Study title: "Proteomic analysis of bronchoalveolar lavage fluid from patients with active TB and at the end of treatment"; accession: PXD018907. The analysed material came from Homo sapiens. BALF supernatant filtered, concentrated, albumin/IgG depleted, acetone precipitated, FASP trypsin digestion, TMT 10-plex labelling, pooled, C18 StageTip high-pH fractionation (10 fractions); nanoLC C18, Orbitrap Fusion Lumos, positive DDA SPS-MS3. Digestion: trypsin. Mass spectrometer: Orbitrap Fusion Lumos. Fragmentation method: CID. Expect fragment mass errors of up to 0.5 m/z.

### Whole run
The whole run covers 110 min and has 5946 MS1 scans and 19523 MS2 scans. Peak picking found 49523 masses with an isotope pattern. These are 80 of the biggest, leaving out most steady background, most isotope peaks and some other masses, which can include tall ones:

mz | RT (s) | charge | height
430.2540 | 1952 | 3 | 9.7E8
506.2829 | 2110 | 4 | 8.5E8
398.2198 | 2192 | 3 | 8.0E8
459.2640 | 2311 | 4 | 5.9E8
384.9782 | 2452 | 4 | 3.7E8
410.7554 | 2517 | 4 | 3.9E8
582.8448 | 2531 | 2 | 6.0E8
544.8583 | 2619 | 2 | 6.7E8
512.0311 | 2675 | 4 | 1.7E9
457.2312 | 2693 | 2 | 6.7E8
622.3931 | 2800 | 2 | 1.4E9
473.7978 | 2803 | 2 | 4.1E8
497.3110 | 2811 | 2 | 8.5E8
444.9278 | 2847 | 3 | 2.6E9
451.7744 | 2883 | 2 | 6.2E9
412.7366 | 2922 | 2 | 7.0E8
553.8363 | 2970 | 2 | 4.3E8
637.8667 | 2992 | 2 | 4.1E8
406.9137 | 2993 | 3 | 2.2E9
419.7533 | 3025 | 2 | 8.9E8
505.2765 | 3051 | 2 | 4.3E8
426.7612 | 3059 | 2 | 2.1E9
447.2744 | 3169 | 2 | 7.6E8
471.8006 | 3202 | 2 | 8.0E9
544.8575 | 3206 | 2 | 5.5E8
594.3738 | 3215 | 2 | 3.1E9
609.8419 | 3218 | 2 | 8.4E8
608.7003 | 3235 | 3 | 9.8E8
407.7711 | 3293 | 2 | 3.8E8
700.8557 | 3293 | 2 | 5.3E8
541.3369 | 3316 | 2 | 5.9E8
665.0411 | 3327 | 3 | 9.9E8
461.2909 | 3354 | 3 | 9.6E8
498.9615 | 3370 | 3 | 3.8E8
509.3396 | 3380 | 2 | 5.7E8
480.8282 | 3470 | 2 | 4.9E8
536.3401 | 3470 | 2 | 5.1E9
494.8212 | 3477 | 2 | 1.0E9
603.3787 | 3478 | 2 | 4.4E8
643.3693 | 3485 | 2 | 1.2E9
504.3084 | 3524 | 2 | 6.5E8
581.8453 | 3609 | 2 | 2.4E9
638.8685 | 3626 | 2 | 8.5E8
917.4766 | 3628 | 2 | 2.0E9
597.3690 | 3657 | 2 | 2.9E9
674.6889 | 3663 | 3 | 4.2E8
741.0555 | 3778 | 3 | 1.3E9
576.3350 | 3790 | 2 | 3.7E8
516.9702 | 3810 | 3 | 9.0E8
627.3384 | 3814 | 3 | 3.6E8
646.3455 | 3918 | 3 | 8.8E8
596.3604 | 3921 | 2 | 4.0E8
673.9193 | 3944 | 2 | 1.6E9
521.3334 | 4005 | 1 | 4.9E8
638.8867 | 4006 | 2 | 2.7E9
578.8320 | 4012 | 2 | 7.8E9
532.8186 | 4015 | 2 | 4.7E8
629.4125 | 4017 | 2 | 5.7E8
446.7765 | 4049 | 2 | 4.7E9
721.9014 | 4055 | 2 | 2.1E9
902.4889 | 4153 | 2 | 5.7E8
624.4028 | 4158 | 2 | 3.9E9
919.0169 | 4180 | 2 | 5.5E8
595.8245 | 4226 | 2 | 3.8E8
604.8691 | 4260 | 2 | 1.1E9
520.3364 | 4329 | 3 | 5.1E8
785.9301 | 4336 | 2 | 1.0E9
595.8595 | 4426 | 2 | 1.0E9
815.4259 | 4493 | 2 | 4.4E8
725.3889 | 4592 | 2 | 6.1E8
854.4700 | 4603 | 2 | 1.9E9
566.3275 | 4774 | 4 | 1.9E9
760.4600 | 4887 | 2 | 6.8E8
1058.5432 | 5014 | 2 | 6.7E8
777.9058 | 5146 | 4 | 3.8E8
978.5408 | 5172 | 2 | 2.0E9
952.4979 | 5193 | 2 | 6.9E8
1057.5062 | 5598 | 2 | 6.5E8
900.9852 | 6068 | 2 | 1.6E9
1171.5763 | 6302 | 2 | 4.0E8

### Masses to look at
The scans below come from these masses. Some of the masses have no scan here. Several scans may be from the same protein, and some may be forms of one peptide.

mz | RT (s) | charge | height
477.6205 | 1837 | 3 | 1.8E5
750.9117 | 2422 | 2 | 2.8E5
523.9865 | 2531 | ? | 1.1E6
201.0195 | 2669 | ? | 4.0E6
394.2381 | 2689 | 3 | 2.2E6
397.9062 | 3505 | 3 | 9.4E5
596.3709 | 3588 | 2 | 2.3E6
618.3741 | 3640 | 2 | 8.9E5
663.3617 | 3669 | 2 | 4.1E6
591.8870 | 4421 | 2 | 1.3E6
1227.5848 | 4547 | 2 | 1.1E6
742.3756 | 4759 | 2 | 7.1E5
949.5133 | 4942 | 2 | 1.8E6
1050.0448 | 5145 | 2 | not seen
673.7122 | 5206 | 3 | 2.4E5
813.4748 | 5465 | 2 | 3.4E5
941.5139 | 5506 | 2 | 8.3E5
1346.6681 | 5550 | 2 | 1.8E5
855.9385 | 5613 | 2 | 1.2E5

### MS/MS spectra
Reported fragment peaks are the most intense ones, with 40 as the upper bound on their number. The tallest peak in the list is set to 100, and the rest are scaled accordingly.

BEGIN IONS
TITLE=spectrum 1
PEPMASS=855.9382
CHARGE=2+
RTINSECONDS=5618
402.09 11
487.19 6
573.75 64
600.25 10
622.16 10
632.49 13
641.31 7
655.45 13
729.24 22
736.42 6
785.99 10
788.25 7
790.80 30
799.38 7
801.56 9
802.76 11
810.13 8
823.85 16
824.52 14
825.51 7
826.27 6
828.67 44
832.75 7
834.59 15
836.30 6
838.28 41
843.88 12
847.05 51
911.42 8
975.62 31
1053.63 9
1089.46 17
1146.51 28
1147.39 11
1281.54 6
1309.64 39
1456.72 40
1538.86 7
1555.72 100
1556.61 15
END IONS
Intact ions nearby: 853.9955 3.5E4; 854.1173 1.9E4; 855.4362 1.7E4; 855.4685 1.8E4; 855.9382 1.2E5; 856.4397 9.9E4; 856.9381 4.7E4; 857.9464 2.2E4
What it could be:
1) (+229.16)-AGELEVFNGYFVH (prob. 99%)
Ions assigned: {"402.09": "y3", "622.16": "y5", "736.42": "y6", "487.19": "b3", "600.25": "b4", "729.24": "b5", "828.67": "b6", "975.62": "b7", "1089.46": "b8", "1146.51": "b9", "1309.64": "b10", "1456.72": "b11", "1555.72": "b12", "810.13": "b6-H2O", "1538.86": "b12-NH3", "1281.54": "a10", "847.05": "precursor-H2O(2+)", "1147.39": "b9 iso1", "1556.61": "b12 iso1"}

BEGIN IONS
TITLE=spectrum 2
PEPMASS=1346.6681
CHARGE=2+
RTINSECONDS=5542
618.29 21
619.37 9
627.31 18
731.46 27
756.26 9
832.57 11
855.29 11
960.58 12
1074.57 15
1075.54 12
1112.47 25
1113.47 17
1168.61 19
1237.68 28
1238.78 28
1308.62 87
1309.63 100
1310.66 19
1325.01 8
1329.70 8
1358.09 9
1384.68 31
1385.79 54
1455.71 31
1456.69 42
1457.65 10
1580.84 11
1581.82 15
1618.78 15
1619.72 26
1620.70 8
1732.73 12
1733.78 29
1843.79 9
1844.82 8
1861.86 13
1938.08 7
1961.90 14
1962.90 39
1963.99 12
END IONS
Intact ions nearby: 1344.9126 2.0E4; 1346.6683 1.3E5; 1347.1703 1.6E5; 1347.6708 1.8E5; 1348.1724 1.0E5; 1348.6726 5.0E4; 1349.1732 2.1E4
What it could be:
1) (+229.16)-QPYITQNYFPVGTVVEYEC(+57.02)R (prob. 99%)
Ions assigned: {"627.31": "y4", "756.26": "y5", "855.29": "y6", "1112.47": "y9", "1308.62": "y11", "1455.71": "y12", "1618.78": "y13", "1732.73": "y14", "1961.90": "y16", "618.29": "b3", "731.46": "b4", "832.57": "b5", "960.58": "b6", "1074.57": "b7", "1237.68": "b8", "1384.68": "b9", "1580.84": "b11", "1843.79": "y15-NH3", "619.37": "b3 iso1", "1075.54": "b7 iso1", "1113.47": "y9 iso1", "1844.82": "y15-NH3 iso1"}

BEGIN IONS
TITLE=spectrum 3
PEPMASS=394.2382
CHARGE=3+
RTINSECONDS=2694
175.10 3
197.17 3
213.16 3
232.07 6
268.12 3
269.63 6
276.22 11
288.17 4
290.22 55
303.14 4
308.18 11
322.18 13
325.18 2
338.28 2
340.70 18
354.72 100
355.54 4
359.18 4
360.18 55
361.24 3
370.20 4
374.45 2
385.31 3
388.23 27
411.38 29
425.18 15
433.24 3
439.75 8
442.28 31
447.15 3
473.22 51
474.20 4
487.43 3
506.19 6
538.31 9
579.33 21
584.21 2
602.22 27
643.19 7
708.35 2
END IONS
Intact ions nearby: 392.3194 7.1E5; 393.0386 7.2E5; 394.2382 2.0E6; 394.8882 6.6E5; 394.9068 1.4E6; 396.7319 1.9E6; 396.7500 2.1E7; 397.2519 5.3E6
What it could be:
1) (+229.16)-VLHELGAGR (prob. 99%)
Ions assigned: {"175.10": "y1", "232.07": "y2", "303.14": "y3", "360.18": "y4", "473.22": "y5", "602.22": "y6", "370.20": "y7(2+)", "442.28": "b2", "579.33": "b3", "290.22": "b3(2+)", "708.35": "b4", "354.72": "b4(2+)", "411.38": "b5(2+)", "439.75": "b6(2+)", "388.23": "precursor-H2O(3+)", "474.20": "y5 iso1"}

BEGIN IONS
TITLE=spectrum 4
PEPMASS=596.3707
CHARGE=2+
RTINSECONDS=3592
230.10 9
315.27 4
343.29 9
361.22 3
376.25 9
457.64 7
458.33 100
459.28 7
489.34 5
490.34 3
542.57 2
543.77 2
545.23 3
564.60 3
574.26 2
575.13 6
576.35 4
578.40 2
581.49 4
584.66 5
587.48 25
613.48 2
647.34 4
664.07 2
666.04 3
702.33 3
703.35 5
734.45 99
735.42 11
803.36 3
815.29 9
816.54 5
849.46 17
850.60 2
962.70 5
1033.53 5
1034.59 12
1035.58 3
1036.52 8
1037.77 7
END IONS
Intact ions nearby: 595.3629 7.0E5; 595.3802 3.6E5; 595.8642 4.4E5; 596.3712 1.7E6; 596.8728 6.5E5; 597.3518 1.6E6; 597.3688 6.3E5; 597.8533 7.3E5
What it could be:
1) (+229.16)-LN(+0.98)SASLK(+229.16) (prob. 99%)
Ions assigned: {"376.25": "y1", "489.34": "y2", "576.35": "y3", "647.34": "y4", "734.45": "y5", "849.46": "y6", "343.29": "b1", "458.33": "b2", "545.23": "b3", "703.35": "b5", "816.54": "b6", "315.27": "a1", "587.48": "precursor-H2O(2+)", "459.28": "b2 iso1", "735.42": "y5 iso1", "850.60": "y6 iso1"}

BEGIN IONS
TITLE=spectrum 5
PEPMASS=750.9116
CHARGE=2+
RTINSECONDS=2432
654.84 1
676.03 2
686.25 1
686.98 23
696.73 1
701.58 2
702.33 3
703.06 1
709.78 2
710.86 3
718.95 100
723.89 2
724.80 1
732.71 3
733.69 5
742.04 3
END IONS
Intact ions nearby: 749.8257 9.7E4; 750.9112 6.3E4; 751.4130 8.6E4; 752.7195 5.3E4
What it could be:
1) (+229.16)-M(+15.99)ATTM(+15.99)IQSK(+229.16) (prob. 60%)
Ions assigned: {"742.04": "precursor-H2O(2+)"}

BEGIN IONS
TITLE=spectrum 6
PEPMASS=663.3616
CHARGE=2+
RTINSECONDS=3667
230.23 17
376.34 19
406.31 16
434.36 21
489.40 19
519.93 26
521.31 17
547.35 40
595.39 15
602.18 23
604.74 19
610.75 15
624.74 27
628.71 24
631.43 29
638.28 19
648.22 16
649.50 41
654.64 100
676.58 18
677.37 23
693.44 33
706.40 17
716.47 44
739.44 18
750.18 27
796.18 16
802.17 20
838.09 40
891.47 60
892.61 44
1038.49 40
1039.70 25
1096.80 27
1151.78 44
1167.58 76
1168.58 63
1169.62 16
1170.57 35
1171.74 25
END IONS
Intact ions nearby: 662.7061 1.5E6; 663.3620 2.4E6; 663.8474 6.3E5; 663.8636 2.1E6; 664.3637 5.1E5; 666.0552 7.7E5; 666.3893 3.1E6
What it could be:
1) (+229.16)-GFSQGGQFLR (prob. 99%)
Ions assigned: {"677.37": "y6", "892.61": "y8", "434.36": "b2", "521.31": "b3", "649.50": "b4", "706.40": "b5", "891.47": "b7", "1038.49": "b8", "1151.78": "b9", "631.43": "b4-H2O", "406.31": "a2", "654.64": "precursor-H2O(2+)"}

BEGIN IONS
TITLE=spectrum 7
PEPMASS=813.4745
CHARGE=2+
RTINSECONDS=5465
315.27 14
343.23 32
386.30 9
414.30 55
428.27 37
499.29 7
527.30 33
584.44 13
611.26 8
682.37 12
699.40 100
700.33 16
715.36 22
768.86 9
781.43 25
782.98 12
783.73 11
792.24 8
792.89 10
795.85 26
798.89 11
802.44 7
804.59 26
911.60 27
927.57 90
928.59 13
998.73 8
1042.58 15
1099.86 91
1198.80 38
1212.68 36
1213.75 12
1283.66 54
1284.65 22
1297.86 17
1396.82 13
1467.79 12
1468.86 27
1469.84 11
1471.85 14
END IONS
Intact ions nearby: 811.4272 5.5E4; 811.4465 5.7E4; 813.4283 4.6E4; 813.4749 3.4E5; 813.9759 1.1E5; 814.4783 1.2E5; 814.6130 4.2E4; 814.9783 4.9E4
What it could be:
1) (+229.16)-LAIGDLVSAEVGPR (prob. 99%)
Ions assigned: {"428.27": "y4", "715.36": "y7", "927.57": "y9", "1042.58": "y10", "1212.68": "y12", "1283.66": "y13", "343.23": "b1", "414.30": "b2", "527.30": "b3", "584.44": "b4", "699.40": "b5", "911.60": "b7", "998.73": "b8", "1198.80": "b10", "1297.86": "b11", "611.26": "y6-NH3", "682.37": "b5-NH3", "315.27": "a1", "386.30": "a2", "499.29": "a3", "804.59": "precursor-H2O(2+)", "700.33": "b5 iso1", "928.59": "y9 iso1", "1213.75": "y12 iso1", "1284.65": "y13 iso1"}

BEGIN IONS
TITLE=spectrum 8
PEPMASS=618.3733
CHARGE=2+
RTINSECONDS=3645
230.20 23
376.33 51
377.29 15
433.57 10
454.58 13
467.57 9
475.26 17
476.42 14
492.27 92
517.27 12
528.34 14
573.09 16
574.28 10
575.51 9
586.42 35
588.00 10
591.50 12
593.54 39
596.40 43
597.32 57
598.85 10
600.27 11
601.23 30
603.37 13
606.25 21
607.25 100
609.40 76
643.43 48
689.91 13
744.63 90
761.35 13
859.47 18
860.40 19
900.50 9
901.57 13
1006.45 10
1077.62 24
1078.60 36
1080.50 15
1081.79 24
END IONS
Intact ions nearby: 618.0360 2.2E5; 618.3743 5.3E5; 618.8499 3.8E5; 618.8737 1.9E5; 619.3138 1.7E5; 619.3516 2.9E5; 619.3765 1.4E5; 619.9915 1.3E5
What it could be:
1) (+229.16)-FDTPAVK(+229.16) (prob. 99%)
Ions assigned: {"376.33": "y1", "475.26": "y2", "643.43": "y4", "744.63": "y5", "859.47": "y6", "377.29": "b1", "492.27": "b2", "761.35": "b5", "860.40": "b6", "528.34": "y3-H2O", "609.40": "precursor-H2O(2+)"}

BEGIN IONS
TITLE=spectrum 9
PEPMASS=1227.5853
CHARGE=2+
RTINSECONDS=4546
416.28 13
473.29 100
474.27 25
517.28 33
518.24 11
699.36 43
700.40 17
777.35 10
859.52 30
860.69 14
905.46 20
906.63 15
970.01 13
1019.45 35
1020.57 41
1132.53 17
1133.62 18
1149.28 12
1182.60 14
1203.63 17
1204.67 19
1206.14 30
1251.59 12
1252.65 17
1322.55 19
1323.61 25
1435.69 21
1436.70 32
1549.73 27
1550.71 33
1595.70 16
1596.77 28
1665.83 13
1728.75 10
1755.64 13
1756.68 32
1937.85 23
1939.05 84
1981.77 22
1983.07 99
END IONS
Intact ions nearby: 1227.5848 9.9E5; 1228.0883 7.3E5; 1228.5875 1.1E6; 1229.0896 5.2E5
What it could be:
1) (+229.16)-WTPYQGC(+57.02)EALC(+57.02)C(+57.02)PEPK(+229.16) (prob. 99%)
Ions assigned: {"473.29": "y2", "699.36": "y4", "859.52": "y5", "1019.45": "y6", "1132.53": "y7", "1203.63": "y8", "1549.73": "y11", "1937.85": "y14", "416.28": "b1", "517.28": "b2", "777.35": "b4", "905.46": "b5", "1251.59": "b8", "1322.55": "b9", "1435.69": "b10", "1595.70": "b11", "1755.64": "b12", "1981.77": "b14", "474.27": "y2 iso1", "518.24": "b2 iso1", "700.40": "y4 iso1", "860.69": "y5 iso1"}

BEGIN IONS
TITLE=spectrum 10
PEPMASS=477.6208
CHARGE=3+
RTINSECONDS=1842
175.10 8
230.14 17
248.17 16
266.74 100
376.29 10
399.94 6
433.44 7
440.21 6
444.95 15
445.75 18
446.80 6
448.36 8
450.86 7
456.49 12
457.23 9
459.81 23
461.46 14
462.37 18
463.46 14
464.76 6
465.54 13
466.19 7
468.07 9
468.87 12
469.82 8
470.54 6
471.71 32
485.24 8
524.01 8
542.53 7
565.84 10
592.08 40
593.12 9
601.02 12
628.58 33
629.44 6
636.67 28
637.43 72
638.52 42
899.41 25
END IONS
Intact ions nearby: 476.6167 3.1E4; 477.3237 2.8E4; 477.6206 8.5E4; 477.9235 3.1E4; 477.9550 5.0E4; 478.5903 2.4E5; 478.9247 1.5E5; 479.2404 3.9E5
What it could be: no peptide assigned

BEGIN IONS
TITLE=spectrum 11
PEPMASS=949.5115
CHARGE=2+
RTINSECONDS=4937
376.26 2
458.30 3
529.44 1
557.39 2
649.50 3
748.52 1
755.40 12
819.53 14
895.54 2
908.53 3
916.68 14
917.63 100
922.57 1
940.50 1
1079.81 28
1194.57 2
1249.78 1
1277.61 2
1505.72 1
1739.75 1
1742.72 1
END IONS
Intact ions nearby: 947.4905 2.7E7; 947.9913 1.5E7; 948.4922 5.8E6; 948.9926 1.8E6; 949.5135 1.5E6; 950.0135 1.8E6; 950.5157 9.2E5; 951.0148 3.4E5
What it could be:
1) (+229.16)-VEVM(+15.99)DPSFVC(+57.02)LK(+229.16) (prob. 99%)
Ions assigned: {"376.26": "y1", "649.50": "y3", "748.52": "y4", "895.54": "y5", "1079.81": "y7", "458.30": "b2", "557.39": "b3", "819.53": "b5", "916.68": "b6", "1249.78": "b9", "529.44": "a3"}

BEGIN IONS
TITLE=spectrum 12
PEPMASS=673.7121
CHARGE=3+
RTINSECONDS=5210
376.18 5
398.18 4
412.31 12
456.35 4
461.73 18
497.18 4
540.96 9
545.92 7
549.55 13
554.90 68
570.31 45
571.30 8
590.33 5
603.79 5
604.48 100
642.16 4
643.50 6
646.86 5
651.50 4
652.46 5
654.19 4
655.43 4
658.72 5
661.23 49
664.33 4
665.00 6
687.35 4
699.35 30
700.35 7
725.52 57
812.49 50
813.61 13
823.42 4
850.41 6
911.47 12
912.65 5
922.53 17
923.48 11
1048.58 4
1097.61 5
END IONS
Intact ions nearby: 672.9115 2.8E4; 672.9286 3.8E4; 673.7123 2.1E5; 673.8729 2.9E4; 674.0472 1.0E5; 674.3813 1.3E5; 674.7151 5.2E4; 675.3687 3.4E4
What it could be:
1) (+229.16)-HLEVDVWVIEPQGLR (prob. 99%)
Ions assigned: {"570.31": "y5", "699.35": "y6", "812.49": "y7", "911.47": "y8", "1097.61": "y9", "549.55": "y9(2+)", "823.42": "b5", "412.31": "b5(2+)", "922.53": "b6", "461.73": "b6(2+)", "554.90": "b7(2+)", "604.48": "b8(2+)", "661.23": "b9(2+)", "725.52": "b10(2+)", "545.92": "b7-H2O(2+)", "571.30": "y5 iso1", "700.35": "y6 iso1", "813.61": "y7 iso1", "912.65": "y8 iso1", "923.48": "b6 iso1"}

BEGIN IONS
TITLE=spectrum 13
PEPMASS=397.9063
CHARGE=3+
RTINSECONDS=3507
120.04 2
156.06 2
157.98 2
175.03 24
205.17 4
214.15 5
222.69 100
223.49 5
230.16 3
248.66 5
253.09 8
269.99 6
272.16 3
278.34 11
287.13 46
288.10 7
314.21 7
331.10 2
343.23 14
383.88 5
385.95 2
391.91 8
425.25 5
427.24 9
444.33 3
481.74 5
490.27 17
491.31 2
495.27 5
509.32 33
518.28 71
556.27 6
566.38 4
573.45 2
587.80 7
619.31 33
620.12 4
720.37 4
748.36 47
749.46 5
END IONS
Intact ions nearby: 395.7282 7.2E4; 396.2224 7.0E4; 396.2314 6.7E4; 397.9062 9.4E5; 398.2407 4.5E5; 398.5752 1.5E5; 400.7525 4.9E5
What it could be:
1) (+229.16)-FLEELRR (prob. 98%)
Ions assigned: {"175.03": "y1", "331.10": "y2", "444.33": "y3", "222.69": "y3(2+)", "573.45": "y4", "287.13": "y4(2+)", "490.27": "b2", "619.31": "b3", "748.36": "b4", "509.32": "b6(2+)", "314.21": "y2-NH3", "427.24": "y3-NH3", "278.34": "y4-H2O(2+)", "120.04": "imm. F", "491.31": "b2 iso1", "620.12": "b3 iso1", "749.46": "b4 iso1"}

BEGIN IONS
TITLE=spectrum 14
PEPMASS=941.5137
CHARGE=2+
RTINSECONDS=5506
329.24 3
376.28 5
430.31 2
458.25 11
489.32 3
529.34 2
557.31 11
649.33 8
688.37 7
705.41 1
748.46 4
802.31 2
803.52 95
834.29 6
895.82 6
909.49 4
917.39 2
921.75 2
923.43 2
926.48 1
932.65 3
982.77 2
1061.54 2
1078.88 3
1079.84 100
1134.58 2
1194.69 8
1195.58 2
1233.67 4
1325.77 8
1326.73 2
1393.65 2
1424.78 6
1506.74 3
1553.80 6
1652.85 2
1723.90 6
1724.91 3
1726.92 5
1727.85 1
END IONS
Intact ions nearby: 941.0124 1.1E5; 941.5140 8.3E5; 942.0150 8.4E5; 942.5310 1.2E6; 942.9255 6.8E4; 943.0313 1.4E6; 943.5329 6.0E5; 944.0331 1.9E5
Relative to scan 11, this peptide measures about 16.00 Da lighter. Recurring here: scan 11's b2, b3, y1, y3, y4 and y7. Shifted by that mass: scan 11's b5 to 803.52, b9 to 1233.67.
What it could be:
1) (+229.16)-VEVMDPSFVC(+57.02)LK(+229.16) (prob. 99%)
Ions assigned: {"376.28": "y1", "489.32": "y2", "649.33": "y3", "748.46": "y4", "1079.84": "y7", "1194.69": "y8", "1325.77": "y9", "1424.78": "y10", "1553.80": "y11", "329.24": "b1", "458.25": "b2", "557.31": "b3", "688.37": "b4", "803.52": "b5", "1134.58": "b8", "1233.67": "b9", "1393.65": "b10", "1506.74": "b11", "1061.54": "y7-H2O", "430.31": "a2", "529.34": "a3", "932.65": "precursor-H2O(2+)", "1195.58": "y8 iso1", "1326.73": "y9 iso1"}

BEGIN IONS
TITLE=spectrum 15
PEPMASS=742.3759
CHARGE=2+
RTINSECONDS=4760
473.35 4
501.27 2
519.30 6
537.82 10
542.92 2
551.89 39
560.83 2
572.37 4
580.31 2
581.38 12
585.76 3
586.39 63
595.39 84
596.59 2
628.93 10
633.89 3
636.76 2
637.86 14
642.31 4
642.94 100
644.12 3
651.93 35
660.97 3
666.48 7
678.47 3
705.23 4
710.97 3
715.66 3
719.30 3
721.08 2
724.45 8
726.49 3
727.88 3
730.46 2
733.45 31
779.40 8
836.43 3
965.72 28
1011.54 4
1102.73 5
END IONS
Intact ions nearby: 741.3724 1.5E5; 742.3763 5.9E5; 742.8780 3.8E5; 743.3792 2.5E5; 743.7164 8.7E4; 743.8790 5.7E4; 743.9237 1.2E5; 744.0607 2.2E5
What it could be:
1) (+229.16)-GFTMIGEHSIY (prob. 99%)
Ions assigned: {"519.30": "y4", "705.23": "y6", "666.48": "b4", "779.40": "b5", "836.43": "b6", "965.72": "b7", "1102.73": "b8", "551.89": "b8(2+)", "595.39": "b9(2+)", "651.93": "b10(2+)", "501.27": "y4-H2O", "733.45": "precursor-H2O(2+)"}

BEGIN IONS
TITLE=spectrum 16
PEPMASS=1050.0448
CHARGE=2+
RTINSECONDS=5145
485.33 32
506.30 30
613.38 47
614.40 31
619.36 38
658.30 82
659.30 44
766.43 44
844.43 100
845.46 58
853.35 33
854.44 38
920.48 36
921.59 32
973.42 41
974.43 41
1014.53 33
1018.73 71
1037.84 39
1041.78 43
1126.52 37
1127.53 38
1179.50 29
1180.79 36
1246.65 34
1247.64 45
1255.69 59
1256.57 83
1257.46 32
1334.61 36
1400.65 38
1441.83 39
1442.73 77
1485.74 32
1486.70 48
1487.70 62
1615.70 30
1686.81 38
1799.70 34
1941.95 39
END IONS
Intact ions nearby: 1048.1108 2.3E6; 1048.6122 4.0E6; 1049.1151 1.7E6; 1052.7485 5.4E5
What it could be:
1) (+229.16)-ALAQSGQQLEWPEAWR (prob. 80%)
Ions assigned: {"658.30": "y5", "844.43": "y6", "973.42": "y7", "1486.70": "y12", "485.33": "b3", "613.38": "b4", "1126.52": "b9", "1255.69": "b10", "1441.83": "b11", "659.30": "y5 iso1", "845.46": "y6 iso1"}

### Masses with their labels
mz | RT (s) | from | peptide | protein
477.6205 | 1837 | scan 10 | no label | -
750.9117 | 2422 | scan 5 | (+229.16)-M(+15.99)ATTM(+15.99)IQSK(+229.16) (uncertain) | ITIH2, if the peptide is right
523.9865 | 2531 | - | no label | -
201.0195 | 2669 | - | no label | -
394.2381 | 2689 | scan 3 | (+229.16)-VLHELGAGR | TYMP
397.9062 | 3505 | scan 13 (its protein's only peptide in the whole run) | (+229.16)-FLEELRR | ANO9 (or a close relative) (rests on one peptide)
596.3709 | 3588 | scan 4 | (+229.16)-LN(+0.98)SASLK(+229.16) | CD55
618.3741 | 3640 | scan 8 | (+229.16)-FDTPAVK(+229.16) | RNPEP (or a close relative)
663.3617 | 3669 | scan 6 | (+229.16)-GFSQGGQFLR | PPT1
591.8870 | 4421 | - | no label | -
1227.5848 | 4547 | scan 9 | (+229.16)-WTPYQGC(+57.02)EALC(+57.02)C(+57.02)PEPK(+229.16) | C4BPA
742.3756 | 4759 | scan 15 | (+229.16)-GFTMIGEHSIY | CD55
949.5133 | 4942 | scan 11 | (+229.16)-VEVM(+15.99)DPSFVC(+57.02)LK(+229.16) | PSAP
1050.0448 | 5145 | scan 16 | (+229.16)-ALAQSGQQLEWPEAWR (uncertain) | TYMP, if the peptide is right
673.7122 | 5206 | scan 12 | (+229.16)-HLEVDVWVIEPQGLR | ITIH2
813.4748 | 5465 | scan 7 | (+229.16)-LAIGDLVSAEVGPR | RNPEP
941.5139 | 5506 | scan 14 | (+229.16)-VEVMDPSFVC(+57.02)LK(+229.16) | PSAP
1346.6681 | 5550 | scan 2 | (+229.16)-QPYITQNYFPVGTVVEYEC(+57.02)R | CD55
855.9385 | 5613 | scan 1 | (+229.16)-AGELEVFNGYFVH | ITIH2

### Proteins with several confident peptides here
- Scans 1 and 12: 2 peptides of Inter-alpha-trypsin inhibitor heavy chain H2 (ITIH2, P19823). These scans cover residues 208-222 and 285-297 of its 946 residues. Scan 5 may belong here too.
- Scans 2, 4 and 15: 3 peptides of Complement decay-accelerating factor (CD55, P08174). These scans cover residues 104-130 and 256-266 of its 381 residues.
- Scans 7 and 8: 2 peptides of Aminopeptidase B (RNPEP, Q9H4A4). These scans cover residues 182-188 and 233-246 of its 650 residues. 1 of the peptides could also come from a close relative.